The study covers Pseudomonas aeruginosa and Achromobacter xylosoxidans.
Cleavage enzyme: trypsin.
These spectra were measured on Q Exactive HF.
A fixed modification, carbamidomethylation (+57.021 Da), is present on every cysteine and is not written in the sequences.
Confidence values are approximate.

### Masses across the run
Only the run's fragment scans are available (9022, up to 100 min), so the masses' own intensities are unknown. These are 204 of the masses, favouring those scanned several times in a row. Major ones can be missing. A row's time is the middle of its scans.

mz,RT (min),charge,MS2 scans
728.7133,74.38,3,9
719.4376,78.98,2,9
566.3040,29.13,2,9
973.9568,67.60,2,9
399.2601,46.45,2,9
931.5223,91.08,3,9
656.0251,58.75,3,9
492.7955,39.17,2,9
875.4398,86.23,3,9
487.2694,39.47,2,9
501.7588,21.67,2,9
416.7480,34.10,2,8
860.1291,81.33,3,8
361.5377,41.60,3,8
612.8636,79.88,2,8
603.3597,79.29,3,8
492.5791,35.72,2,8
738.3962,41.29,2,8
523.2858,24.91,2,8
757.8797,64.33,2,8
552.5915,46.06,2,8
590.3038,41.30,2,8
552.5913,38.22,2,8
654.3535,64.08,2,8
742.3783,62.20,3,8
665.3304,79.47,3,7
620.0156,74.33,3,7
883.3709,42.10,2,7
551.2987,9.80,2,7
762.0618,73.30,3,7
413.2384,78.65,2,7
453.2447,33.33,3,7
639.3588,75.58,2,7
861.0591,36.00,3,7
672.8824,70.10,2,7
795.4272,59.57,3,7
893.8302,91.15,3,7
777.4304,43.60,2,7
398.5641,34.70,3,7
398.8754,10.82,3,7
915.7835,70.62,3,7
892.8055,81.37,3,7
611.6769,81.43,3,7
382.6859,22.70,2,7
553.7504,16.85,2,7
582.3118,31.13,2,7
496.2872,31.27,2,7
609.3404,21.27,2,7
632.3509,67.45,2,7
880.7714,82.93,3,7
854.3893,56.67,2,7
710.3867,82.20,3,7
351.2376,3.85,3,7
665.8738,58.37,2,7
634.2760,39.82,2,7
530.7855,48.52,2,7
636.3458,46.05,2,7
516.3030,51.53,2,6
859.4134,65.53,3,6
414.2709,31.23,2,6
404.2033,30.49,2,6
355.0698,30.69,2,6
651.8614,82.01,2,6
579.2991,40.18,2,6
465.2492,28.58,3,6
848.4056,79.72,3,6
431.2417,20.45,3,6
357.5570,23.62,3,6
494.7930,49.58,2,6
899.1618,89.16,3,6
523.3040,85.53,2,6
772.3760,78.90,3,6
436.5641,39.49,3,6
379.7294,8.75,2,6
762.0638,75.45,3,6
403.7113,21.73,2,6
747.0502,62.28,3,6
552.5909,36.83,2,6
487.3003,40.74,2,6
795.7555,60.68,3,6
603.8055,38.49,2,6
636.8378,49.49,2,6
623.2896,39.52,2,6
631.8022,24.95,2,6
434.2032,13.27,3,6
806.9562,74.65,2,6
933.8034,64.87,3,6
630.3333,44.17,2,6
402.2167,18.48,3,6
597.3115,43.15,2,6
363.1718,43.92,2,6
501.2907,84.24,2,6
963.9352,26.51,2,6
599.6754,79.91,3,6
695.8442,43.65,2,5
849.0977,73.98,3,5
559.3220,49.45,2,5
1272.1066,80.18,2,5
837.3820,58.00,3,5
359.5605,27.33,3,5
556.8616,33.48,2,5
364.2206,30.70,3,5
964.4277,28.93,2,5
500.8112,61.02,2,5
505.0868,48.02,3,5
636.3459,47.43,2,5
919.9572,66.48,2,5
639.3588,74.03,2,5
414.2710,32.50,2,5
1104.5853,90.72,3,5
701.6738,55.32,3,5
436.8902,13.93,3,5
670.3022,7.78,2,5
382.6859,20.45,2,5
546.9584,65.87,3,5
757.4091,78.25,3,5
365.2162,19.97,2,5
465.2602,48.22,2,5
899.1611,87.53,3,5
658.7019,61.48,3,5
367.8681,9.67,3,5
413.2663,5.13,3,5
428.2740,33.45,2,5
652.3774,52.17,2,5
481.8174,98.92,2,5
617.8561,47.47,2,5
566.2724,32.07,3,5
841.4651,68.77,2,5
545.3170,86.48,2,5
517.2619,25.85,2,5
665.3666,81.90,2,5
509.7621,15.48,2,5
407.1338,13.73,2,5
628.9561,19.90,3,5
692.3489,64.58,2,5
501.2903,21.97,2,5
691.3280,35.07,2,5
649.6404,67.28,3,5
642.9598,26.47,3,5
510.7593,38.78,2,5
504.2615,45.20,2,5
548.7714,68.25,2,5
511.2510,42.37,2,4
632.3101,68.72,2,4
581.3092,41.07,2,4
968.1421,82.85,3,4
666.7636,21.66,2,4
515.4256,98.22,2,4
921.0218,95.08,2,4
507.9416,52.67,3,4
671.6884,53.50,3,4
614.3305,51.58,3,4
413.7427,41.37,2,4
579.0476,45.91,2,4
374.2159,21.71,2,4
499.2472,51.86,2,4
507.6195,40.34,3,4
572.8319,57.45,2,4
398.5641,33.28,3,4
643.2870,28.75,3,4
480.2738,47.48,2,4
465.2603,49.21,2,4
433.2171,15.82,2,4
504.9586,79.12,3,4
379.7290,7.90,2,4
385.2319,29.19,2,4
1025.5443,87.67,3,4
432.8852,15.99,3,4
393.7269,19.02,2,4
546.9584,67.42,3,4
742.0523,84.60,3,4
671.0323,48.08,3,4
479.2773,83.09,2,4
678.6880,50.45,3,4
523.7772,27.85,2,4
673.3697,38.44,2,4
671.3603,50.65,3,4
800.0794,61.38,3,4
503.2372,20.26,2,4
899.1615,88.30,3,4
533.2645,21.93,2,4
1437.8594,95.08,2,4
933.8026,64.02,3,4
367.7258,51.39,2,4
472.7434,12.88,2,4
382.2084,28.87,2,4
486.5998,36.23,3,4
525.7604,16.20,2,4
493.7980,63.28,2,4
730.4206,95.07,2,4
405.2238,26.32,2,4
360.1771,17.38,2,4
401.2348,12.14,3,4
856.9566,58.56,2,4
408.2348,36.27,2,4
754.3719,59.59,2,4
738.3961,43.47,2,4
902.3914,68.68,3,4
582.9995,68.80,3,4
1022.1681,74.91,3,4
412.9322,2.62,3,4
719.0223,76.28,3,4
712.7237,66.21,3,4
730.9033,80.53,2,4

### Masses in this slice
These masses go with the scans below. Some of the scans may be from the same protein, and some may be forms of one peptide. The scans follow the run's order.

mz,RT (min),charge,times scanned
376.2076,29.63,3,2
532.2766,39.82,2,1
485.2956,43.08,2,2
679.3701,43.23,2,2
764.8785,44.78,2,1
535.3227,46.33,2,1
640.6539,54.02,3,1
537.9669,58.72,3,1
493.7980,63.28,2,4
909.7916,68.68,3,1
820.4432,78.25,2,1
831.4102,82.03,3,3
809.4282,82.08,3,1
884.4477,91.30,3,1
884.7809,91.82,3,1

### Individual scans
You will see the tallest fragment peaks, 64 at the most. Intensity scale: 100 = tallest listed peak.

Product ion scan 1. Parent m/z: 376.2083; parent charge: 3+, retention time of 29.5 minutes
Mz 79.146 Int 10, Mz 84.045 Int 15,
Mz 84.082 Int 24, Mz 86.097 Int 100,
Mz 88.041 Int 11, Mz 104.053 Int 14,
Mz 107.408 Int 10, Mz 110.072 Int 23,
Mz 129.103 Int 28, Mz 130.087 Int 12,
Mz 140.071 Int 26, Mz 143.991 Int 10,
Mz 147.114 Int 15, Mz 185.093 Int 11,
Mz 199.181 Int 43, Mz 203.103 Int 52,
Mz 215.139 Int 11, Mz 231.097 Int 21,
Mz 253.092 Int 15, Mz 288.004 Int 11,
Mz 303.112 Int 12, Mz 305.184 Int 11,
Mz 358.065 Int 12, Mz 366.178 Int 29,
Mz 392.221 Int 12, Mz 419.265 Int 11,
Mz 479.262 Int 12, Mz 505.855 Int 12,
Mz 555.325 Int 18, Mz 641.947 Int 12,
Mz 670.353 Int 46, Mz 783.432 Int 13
Peak identities: 84.045 [imm E-H2O] | 84.082 [imm K-NH3] | 86.097 [imm L/I] | 88.041 [imm D] | 110.072 [imm H] | 129.103 [y1-H2O] | 130.087 [y1-NH3] | 147.114 [y1] | 203.103 [a2] | 231.097 [b2] | 253.092 [int DH] | 305.184 [y3] | 366.178 [int IDH] | 392.221 [y7^2] | 479.262 [int LIDH] | 555.325 [y5] | 670.353 [y6] | 783.432 [y7]
Matches: {"TELIDHIASK": "99%"}
From: DNA-binding protein HU (AL504_10080, A0A0A5J9Q2, Alcaligenes xylosoxydans)

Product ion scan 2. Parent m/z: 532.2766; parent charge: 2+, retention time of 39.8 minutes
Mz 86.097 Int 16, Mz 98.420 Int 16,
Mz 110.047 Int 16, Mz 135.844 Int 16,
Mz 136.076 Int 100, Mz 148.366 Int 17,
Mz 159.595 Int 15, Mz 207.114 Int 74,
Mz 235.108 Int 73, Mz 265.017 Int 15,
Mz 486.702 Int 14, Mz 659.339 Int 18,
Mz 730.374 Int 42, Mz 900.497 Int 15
Peak identities: 136.076 [imm Y] | 207.114 [a2] | 235.108 [b2] | 659.339 [y5] | 730.374 [y6] | 900.497 [y8]
Matches: {"YAVAVSYYK": "99%"}
From: Probable bacteriophage protein (PA0623, Q9I5S9, Pseudomonas aeruginosa)

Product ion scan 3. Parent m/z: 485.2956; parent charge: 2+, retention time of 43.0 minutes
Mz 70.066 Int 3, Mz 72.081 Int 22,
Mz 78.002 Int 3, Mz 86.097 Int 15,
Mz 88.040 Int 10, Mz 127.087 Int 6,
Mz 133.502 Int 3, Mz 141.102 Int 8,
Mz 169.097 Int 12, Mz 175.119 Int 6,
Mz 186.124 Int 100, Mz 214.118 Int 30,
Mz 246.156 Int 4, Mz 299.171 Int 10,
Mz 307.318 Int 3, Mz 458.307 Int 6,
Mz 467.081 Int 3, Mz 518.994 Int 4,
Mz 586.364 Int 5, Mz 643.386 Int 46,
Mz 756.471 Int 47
Peak identities: 72.081 [imm V] | 86.097 [imm L/I] | 175.119 [y1] | 186.124 [a2] | 214.118 [b2] | 246.156 [y2] | 299.171 [int IGQ] | 458.307 [y4] | 586.364 [y5] | 643.386 [y6] | 756.471 [y7]
Matches: {"NVIGQIVAR": "99%"}
From: Nucleoside diphosphate kinase (ndk, A0A0D6H241, Alcaligenes xylosoxydans)

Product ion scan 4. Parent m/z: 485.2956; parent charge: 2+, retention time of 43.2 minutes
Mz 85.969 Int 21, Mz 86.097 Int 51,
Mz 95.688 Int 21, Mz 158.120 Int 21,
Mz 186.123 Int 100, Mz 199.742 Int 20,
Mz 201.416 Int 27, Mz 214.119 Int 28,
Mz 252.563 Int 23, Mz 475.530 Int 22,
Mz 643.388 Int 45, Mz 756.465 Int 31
The same precursor as scan 3 and at about the same time. The peaks in common include scan 3's b2, y6 and y7.
Peak identities: 86.097 [imm L/I] | 186.123 [a2] | 214.119 [b2] | 643.388 [y6] | 756.465 [y7]
Matches: {"NVIGQIVAR": "90%"}
From: Nucleoside diphosphate kinase (ndk, A0A0D6H241, Alcaligenes xylosoxydans)

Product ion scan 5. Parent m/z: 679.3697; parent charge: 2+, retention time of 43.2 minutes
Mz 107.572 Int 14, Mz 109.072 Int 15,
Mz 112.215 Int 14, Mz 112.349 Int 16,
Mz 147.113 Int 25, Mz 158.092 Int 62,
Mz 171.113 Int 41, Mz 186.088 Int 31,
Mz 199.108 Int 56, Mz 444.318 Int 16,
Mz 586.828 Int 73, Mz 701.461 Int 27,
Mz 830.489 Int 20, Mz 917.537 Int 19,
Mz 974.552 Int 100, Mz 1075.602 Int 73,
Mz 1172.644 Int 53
Peak identities: 147.113 [y1] | 158.092 [a2] | 171.113 [int AV] | 186.088 [b2] | 199.108 [int PT] | 444.318 [y4] | 586.828 [y12^2] | 701.461 [y7] | 830.489 [y8] | 917.537 [y9] | 974.552 [y10] | 1075.602 [y11] | 1172.644 [y12]
Matches: {"NAPTGSESAVALIK": "99%"}
From: Phasin (PHA-granule associated protein) (phaP, A0A0D6G817, Alcaligenes xylosoxydans)

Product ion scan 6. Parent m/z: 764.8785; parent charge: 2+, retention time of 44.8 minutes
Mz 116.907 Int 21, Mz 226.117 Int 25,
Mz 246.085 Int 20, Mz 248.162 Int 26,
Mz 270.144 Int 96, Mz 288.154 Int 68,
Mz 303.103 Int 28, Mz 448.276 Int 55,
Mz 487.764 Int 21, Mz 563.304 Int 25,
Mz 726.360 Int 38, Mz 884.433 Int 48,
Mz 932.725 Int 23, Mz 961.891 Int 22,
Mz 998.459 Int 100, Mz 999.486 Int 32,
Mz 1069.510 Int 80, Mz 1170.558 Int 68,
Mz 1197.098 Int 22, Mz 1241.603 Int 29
Peak identities: 248.162 [y2] | 270.144 [b3-H2O] | 288.154 [b3] | 448.276 [y4] | 563.304 [y5] | 726.360 [y6] | 884.433 [y8] | 998.459 [y9] | 1069.510 [y10] | 1170.558 [y11] | 1241.603 [y12]
Matches: {"SSLATANSAYDSLTK": "99%"}
From: Phasin (PHA-granule associated protein) (phaP, A0A0D6G817, Alcaligenes xylosoxydans)

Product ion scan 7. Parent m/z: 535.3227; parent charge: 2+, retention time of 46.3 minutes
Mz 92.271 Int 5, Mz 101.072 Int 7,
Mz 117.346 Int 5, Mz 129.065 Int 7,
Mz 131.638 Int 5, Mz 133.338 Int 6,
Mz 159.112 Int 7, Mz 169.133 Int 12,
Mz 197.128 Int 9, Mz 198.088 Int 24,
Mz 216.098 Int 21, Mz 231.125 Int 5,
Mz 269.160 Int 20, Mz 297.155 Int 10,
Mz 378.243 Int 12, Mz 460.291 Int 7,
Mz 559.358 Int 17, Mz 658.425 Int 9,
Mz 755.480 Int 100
Peak identities: 101.072 [a2] | 129.065 [b2] | 169.133 [int VP-CO] | 197.128 [int VP] | 198.088 [b3-H2O] | 216.098 [b3] | 297.155 [b4-H2O] | 378.243 [y7^2] | 460.291 [y4] | 559.358 [y5] | 658.425 [y6] | 755.480 [y7]
Matches: {"GASVPVVATLR": "99%"}
From: Probable bacteriophage protein (PA0623, Q9I5S9, Pseudomonas aeruginosa)

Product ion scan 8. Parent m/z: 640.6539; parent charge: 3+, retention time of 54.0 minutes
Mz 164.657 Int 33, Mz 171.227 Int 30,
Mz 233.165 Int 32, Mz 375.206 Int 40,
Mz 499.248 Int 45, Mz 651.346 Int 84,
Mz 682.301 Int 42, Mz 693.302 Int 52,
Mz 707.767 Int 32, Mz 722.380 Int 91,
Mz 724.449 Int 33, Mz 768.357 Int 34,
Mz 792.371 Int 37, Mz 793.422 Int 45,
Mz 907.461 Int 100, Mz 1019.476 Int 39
Peak identities: 499.248 [b5] | 651.346 [y6] | 682.301 [b7-NH3] | 722.380 [y7] | 768.357 [b8-H2O] | 793.422 [y8] | 907.461 [y9]
Matches: {"QAAEVAESNLNAAANATFK": "90%"}
From: Phasin (PHA-granule associated protein) (phaP, A0A0D6G817, Alcaligenes xylosoxydans)

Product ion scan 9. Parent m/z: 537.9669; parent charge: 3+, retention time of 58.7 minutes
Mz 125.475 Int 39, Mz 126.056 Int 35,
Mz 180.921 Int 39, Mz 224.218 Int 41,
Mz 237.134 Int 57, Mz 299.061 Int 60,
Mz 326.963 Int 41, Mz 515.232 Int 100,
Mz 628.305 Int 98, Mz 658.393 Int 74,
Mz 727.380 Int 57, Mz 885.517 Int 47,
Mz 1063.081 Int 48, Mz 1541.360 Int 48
Peak identities: 237.134 [b2] | 515.232 [b4] | 628.305 [b5] | 658.393 [y6] | 727.380 [b6] | 885.517 [y9]
Matches: {"HVYDIVAGVQGNLVK": "90%"}
From: Phasin (PHA-granule associated protein) (phaP, A0A0D6G817, Alcaligenes xylosoxydans)

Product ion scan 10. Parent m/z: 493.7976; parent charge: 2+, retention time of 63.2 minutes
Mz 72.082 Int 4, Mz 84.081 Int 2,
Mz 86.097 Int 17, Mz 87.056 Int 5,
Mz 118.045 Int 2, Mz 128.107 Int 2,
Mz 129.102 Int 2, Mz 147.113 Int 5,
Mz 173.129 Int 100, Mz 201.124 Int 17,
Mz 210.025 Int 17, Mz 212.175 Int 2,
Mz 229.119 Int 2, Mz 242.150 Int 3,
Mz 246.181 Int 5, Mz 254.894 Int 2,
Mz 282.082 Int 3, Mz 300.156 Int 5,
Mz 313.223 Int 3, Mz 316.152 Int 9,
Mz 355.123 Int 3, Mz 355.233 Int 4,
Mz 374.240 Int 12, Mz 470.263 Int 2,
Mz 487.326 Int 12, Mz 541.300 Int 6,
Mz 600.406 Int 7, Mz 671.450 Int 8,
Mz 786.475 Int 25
Peak identities: 72.082 [imm V] | 84.081 [imm K-NH3] | 86.097 [imm L/I] | 129.102 [y1-H2O] | 147.113 [y1] | 173.129 [a2] | 201.124 [b2] | 229.119 [int LD] | 242.150 [int IGA] | 246.181 [y2] | 300.156 [int LDA] | 316.152 [b3] | 355.233 [int ALIG] | 374.240 [y4] | 487.326 [y5] | 600.406 [y6] | 671.450 [y7] | 786.475 [y8]
Matches: {"SLDALIGAVK": "99%"}
From: DNA-binding protein HU (AL504_10080, A0A0A5J9Q2, Alcaligenes xylosoxydans)

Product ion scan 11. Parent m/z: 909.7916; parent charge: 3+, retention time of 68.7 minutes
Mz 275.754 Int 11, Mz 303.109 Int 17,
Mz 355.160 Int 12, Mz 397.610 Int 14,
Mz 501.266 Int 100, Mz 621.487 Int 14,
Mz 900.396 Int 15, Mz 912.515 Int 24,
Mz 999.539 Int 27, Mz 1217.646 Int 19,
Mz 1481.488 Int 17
Peak identities: 355.160 [int PQE] | 501.266 [y5] | 912.515 [y9] | 999.539 [y10] | 1217.646 [y12]
Matches: {"SQQAADVKDPQEAAAFASGLLQPGAEK": "60%"}
From: Phasin (PHA-granule associated protein) (phaP, A0A0D6G817, Alcaligenes xylosoxydans), if the peptide is right

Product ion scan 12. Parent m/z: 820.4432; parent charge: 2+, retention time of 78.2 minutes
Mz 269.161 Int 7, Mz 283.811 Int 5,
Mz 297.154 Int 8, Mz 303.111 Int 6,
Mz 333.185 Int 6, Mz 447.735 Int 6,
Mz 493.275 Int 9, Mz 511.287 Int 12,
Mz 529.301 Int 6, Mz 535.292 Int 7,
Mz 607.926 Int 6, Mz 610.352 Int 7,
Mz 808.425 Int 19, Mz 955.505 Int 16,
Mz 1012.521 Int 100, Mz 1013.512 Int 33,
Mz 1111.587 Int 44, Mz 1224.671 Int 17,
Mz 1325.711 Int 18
Peak identities: 297.154 [b4-H2O] | 333.185 [y3] | 511.287 [b6-H2O] | 529.301 [b6] | 610.352 [b7-H2O] | 808.425 [y8] | 955.505 [y9] | 1012.521 [y10] | 1111.587 [y11] | 1224.671 [y12] | 1325.711 [y13]
Matches: {"GGTVTLVGFGTFAVSAR": "90%"}
From: DNA-binding protein HU (AL504_10080, A0A0A5J9Q2, Alcaligenes xylosoxydans)

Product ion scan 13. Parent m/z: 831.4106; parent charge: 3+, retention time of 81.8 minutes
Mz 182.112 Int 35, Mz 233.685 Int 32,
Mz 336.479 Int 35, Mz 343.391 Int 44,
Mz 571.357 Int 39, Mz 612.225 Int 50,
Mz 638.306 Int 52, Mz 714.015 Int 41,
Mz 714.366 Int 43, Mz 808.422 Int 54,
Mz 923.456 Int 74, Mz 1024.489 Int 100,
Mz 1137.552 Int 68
Peak identities: 638.306 [y5] | 714.366 [b6] | 808.422 [y7] | 923.456 [y8] | 1024.489 [y9]
Matches: {"LTEEQIAEGQQQLTDAVEQFSK": "60%"}
From: Phasin (PHA-granule associated protein) (phaP, A0A0D6G817, Alcaligenes xylosoxydans), if the peptide is right

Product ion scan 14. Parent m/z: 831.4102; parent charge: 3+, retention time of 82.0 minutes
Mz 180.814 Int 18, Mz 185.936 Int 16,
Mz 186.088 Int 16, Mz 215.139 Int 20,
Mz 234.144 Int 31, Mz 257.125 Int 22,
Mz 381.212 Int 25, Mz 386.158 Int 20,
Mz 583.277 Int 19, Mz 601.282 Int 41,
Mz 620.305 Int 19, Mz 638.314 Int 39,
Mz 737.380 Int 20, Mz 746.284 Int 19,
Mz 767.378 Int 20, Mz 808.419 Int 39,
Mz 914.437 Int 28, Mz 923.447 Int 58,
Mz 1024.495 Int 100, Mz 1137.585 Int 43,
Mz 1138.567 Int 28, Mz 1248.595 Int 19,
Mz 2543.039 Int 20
Peak identities: 186.088 [int GQ] | 215.139 [b2] | 234.144 [y2] | 257.125 [int QQ] | 381.212 [y3] | 583.277 [b5-H2O] | 601.282 [b5] | 620.305 [y5-H2O] | 638.314 [y5] | 737.380 [y6] | 808.419 [y7] | 914.437 [b8] | 923.447 [y8] | 1024.495 [y9] | 1137.585 [y10] | 1248.595 [y11-NH3]
Matches: {"LTEEQIAEGQQQLTDAVEQFSK": "99%"}
From: Phasin (PHA-granule associated protein) (phaP, A0A0D6G817, Alcaligenes xylosoxydans)

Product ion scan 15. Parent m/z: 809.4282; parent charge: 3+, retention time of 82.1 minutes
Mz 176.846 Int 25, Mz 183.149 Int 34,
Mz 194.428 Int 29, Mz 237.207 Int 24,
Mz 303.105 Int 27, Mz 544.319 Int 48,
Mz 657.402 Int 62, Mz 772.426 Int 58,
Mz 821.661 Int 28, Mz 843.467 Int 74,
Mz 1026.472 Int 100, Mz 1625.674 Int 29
Peak identities: 544.319 [y5] | 657.402 [y6] | 772.426 [y7] | 843.467 [y8] | 1026.472 [b9]
Matches: {"LAFGHWEGQPLYALADLGIAQR": "60%"}
From: Methyltransferase (O9570_26675, A0A9W5AEP2, Alcaligenes xylosoxydans), if the peptide is right

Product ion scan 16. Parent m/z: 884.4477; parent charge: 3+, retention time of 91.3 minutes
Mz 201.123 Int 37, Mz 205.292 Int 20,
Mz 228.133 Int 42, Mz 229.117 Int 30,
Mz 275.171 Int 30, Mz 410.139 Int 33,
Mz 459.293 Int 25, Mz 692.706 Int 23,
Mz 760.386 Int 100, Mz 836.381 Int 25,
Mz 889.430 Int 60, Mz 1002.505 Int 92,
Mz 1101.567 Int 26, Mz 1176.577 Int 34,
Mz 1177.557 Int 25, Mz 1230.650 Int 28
Peak identities: 201.123 [a2] | 228.133 [int VQ] | 229.117 [b2] | 275.171 [y2] | 410.139 [int DFM(ox)] | 459.293 [y4] | 760.386 [y7] | 836.381 [b7] | 889.430 [y8] | 1002.505 [y9] | 1101.567 [y10] | 1176.577 [b11]
Matches: {"DLVDFM(ox)VSGPVFVQVLEGEDAIQK": "90%"}
From: Nucleoside diphosphate kinase (ndk, A0A0D6H241, Alcaligenes xylosoxydans)

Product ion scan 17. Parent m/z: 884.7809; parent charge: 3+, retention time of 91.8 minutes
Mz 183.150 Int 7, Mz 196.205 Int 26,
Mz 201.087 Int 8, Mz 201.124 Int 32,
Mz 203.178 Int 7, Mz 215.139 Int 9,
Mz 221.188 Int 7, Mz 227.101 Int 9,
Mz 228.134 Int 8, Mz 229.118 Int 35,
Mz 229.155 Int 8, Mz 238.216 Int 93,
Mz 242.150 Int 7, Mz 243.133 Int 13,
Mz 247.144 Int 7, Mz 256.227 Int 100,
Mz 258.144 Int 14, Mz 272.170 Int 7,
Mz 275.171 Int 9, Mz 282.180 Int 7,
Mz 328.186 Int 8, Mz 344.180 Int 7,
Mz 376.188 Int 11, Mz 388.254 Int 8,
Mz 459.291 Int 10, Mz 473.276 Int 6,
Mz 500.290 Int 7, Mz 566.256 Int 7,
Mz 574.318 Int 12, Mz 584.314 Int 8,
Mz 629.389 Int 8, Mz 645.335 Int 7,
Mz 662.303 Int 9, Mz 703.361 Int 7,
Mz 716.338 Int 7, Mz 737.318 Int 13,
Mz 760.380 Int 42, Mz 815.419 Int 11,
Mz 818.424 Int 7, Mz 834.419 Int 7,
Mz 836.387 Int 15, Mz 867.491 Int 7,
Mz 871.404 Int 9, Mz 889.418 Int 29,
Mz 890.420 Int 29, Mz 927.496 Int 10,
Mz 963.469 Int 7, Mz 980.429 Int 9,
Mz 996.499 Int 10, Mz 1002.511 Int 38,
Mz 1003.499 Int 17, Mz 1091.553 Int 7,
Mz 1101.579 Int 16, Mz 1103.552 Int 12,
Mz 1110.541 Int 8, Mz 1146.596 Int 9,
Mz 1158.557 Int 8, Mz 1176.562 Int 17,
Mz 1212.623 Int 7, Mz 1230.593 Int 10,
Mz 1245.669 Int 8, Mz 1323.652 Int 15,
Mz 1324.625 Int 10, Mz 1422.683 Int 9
Peak identities: 201.124 [a2] | 229.118 [b2] | 258.144 [y2-NH3] | 275.171 [y2] | 328.186 [b3] | 388.254 [y3] | 459.291 [y4] | 574.318 [y5] | 703.361 [y6] | 737.318 [b6] | 760.380 [y7] | 836.387 [b7] | 871.404 [y8-H2O] | 889.418 [y8] | 890.420 [y8 13C] | 980.429 [b9] | 1002.511 [y9] | 1101.579 [y10] | 1158.557 [b11-H2O] | 1176.562 [b11] | 1212.623 [y11-NH3] | 1422.683 [b13]
Matches: {"DLVDFM(ox)VSGPVFVQVLEGEDAIQK at M+1": "98%"}
From: Nucleoside diphosphate kinase (ndk, A0A0D6H241, Alcaligenes xylosoxydans)

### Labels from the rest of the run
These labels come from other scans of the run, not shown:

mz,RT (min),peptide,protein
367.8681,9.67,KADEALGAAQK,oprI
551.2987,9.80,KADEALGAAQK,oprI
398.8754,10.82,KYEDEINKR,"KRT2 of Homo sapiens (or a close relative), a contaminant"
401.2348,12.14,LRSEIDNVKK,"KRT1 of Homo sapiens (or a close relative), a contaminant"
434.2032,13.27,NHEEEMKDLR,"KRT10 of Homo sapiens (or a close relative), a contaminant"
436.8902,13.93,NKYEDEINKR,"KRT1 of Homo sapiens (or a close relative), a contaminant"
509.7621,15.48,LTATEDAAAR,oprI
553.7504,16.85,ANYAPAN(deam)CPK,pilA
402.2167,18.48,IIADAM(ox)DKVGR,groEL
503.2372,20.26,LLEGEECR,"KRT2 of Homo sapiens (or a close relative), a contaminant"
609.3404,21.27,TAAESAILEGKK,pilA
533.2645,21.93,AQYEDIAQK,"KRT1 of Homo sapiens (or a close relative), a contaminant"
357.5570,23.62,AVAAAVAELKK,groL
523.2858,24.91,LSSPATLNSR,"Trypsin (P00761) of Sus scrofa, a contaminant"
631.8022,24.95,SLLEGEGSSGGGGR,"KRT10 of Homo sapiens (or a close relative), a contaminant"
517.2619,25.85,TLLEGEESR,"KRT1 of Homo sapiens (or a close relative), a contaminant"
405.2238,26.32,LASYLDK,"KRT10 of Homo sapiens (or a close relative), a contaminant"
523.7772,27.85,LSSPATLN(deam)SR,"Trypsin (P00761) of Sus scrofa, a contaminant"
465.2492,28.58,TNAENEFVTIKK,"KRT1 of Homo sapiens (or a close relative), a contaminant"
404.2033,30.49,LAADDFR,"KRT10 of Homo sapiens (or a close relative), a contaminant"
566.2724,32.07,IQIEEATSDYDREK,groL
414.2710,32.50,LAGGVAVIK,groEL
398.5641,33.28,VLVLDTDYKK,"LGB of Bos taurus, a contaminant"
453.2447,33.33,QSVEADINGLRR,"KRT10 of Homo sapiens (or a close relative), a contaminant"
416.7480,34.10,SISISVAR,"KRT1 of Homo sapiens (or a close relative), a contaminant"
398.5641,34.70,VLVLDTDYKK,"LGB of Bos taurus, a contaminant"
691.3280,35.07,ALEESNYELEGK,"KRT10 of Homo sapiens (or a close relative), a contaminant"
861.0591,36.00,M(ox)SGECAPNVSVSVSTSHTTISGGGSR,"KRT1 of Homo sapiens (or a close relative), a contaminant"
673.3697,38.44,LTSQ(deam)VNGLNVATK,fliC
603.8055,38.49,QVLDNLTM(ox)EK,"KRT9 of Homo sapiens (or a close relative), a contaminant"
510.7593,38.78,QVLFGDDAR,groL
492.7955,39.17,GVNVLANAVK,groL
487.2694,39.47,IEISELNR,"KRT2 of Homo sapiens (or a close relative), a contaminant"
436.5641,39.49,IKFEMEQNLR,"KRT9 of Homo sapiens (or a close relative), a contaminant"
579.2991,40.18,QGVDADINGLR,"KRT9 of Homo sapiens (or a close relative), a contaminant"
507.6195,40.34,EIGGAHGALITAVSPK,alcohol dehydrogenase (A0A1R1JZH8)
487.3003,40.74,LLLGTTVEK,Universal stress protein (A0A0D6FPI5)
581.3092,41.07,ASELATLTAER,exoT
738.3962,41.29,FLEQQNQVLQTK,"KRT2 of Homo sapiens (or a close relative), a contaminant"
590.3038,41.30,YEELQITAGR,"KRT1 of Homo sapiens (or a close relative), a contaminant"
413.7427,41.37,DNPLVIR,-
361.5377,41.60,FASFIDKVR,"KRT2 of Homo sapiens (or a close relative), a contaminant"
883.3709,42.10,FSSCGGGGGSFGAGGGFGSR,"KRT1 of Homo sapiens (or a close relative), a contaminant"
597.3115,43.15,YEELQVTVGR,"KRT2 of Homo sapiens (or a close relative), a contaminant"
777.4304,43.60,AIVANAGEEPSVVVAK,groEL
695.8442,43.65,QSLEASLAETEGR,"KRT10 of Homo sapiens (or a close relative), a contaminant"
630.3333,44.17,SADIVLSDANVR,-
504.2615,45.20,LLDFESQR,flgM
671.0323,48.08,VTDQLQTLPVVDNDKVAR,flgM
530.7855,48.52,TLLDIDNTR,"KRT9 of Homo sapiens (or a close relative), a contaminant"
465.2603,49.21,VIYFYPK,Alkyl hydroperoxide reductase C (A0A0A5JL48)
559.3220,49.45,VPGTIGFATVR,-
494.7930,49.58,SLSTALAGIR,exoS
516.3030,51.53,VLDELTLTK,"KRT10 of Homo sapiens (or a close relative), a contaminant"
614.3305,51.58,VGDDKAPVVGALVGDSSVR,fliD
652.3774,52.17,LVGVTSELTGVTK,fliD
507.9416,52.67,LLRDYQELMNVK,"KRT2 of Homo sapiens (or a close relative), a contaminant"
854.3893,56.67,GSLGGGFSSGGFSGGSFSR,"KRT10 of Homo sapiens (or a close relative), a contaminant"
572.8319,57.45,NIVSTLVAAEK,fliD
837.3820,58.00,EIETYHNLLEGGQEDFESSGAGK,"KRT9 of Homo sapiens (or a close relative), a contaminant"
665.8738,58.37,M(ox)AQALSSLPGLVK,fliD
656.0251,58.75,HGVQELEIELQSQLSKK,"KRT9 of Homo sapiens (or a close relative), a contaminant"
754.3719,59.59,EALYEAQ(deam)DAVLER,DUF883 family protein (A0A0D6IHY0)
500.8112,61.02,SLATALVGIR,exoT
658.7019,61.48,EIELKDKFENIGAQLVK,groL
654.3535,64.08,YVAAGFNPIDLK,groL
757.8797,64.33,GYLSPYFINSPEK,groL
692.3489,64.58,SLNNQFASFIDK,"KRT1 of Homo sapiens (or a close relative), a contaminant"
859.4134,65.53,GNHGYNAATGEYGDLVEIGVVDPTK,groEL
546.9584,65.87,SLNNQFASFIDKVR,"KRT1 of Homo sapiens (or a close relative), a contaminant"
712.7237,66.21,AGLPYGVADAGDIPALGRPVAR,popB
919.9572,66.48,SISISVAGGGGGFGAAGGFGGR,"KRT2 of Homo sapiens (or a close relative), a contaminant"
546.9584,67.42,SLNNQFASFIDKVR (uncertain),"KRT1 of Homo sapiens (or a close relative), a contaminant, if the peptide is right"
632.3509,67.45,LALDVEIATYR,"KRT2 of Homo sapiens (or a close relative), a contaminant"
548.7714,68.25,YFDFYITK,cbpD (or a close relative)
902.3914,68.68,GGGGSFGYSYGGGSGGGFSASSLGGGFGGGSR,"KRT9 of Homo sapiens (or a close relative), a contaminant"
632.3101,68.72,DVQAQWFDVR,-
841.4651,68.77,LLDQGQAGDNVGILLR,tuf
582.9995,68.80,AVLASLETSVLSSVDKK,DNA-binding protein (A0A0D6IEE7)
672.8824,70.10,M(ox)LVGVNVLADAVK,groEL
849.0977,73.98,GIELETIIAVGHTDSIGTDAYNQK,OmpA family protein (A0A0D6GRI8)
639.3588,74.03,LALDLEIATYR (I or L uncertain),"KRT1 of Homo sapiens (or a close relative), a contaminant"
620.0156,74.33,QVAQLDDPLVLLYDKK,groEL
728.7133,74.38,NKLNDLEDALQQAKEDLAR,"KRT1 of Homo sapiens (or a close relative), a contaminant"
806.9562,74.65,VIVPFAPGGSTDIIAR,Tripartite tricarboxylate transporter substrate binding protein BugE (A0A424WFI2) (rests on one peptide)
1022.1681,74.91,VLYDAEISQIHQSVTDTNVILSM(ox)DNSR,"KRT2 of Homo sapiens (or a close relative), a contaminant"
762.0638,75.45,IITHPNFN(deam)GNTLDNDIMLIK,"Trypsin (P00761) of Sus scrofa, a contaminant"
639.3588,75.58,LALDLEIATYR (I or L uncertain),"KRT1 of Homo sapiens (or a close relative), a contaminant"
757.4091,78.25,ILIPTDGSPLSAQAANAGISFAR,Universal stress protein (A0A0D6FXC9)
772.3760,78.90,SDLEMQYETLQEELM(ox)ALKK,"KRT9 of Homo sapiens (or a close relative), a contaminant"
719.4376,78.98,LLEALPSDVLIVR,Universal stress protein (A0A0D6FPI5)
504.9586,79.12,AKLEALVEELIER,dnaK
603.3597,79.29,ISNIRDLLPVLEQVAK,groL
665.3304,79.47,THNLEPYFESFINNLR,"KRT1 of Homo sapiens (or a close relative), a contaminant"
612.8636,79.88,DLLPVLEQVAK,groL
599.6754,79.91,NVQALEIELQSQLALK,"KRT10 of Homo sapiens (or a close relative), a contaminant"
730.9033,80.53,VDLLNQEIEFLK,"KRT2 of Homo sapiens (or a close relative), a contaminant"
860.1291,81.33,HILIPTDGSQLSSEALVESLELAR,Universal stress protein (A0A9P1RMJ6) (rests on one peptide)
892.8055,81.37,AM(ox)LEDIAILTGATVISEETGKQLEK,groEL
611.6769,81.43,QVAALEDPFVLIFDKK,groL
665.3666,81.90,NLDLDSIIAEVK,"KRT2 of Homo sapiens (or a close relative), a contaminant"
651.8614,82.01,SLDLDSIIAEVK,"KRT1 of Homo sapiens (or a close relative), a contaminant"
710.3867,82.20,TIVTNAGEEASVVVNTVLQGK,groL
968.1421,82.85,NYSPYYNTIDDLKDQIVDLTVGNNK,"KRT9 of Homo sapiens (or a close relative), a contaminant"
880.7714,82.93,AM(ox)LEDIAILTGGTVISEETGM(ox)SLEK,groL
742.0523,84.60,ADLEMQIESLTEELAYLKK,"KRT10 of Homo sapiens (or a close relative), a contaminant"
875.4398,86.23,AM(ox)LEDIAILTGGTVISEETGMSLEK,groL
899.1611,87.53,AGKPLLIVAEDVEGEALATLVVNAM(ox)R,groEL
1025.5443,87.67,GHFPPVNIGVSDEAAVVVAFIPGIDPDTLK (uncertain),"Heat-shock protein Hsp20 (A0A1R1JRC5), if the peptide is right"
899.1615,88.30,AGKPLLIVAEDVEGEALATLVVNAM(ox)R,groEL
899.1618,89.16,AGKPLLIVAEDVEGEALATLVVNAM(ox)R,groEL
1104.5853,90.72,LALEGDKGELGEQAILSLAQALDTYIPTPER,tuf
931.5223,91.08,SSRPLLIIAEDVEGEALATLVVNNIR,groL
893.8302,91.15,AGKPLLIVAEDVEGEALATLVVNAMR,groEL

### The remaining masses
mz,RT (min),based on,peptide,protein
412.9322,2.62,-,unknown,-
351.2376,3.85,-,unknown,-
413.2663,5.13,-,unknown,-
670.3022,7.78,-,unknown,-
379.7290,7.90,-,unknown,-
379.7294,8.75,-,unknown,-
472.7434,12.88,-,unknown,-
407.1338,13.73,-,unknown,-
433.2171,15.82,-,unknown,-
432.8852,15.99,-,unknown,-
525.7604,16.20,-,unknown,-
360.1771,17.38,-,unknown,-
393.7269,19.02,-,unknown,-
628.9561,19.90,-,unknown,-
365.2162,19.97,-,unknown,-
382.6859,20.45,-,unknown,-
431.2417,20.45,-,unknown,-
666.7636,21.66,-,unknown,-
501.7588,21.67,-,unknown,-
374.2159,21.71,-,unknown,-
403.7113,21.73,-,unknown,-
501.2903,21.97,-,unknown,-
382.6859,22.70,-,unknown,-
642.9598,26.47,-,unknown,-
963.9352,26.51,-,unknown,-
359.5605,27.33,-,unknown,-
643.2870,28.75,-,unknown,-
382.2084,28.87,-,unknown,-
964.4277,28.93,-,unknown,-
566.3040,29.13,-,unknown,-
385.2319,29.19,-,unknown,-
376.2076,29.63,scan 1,TELIDHIASK,DNA-binding protein HU (A0A0A5J9Q2)
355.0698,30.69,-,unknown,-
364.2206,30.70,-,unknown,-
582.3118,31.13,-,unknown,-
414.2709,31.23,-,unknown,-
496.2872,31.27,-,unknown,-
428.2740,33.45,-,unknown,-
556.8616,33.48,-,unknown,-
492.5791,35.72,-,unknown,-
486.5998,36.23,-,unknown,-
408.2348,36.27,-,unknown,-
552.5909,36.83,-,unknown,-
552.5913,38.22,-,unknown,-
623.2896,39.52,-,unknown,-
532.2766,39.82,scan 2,YAVAVSYYK,Probable bacteriophage protein (Q9I5S9)
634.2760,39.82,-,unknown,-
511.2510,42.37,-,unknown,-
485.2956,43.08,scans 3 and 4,NVIGQIVAR,ndk
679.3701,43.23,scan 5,NAPTGSESAVALIK,phaP
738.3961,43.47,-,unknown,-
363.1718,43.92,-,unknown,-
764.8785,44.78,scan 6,SSLATANSAYDSLTK,phaP
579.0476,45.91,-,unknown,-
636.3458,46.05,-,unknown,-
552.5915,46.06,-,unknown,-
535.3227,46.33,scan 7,GASVPVVATLR,Probable bacteriophage protein (Q9I5S9)
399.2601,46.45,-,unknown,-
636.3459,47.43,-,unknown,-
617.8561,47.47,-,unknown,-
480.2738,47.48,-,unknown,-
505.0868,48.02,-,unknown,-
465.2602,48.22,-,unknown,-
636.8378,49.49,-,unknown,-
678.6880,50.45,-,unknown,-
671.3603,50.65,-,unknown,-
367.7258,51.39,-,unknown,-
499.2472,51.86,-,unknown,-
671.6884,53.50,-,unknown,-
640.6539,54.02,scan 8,QAAEVAESNLNAAANATFK,phaP
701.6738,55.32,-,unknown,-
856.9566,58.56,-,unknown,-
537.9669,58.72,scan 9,HVYDIVAGVQGNLVK,phaP
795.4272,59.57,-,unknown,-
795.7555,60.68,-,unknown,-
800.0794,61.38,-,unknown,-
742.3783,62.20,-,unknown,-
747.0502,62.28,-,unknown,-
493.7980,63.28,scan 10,SLDALIGAVK,DNA-binding protein HU (A0A0A5J9Q2)
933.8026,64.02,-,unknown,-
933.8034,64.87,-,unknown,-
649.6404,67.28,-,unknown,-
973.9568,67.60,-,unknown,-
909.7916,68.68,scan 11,SQQAADVKDPQEAAAFASGLLQPGAEK (uncertain),"phaP, if the peptide is right"
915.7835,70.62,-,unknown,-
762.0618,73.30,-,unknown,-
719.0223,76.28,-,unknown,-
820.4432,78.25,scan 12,GGTVTLVGFGTFAVSAR,DNA-binding protein HU (A0A0A5J9Q2)
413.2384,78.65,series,"probably an ethoxylated polymer, in a series 44.026 Da apart in neutral mass",-
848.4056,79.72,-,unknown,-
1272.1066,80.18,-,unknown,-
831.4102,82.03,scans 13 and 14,LTEEQIAEGQQQLTDAVEQFSK,phaP
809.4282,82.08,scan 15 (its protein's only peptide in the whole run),LAFGHWEGQPLYALADLGIAQR (uncertain),"Methyltransferase (A0A9W5AEP2), if the peptide is right (rests on one peptide)"
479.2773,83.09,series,"probably an ethoxylated polymer, in a series 44.026 Da apart in neutral mass",-
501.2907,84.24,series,"probably an ethoxylated polymer, in a series 44.026 Da apart in neutral mass",-
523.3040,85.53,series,"probably an ethoxylated polymer, in a series 44.026 Da apart in neutral mass",-
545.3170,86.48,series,"probably an ethoxylated polymer, in a series 44.026 Da apart in neutral mass",-
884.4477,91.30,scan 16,DLVDFM(ox)VSGPVFVQVLEGEDAIQK,ndk
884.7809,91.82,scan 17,DLVDFM(ox)VSGPVFVQVLEGEDAIQK at M+1,ndk
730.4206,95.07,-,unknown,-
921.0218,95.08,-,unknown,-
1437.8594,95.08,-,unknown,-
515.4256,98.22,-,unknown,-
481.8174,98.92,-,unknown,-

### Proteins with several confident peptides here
- Scans 1, 10 and 12: 3 peptides of DNA-binding protein HU (AL504_10080, A0A0A5J9Q2, Alcaligenes xylosoxydans). These scans cover residues 4-13, 24-33 and 39-55 of its 90 residues.
- Scans 2 and 7: 2 peptides of Probable bacteriophage protein (PA0623, Q9I5S9, Pseudomonas aeruginosa). These scans cover residues 93-103 and 124-132 of its 167 residues.
- Scans 3, 4, 16 and 17: 2 peptides of Nucleoside diphosphate kinase (ndk, A0A0D6H241, Alcaligenes xylosoxydans). These scans cover residues 18-26 and 62-85 of its 141 residues.
- Scans 5, 6, 8, 9 and 14: 5 peptides of Phasin (PHA-granule associated protein) (phaP, A0A0D6G817, Alcaligenes xylosoxydans). These scans cover residues 85-150 and 154-172 of its 192 residues. Scans 11 and 13 may belong here too.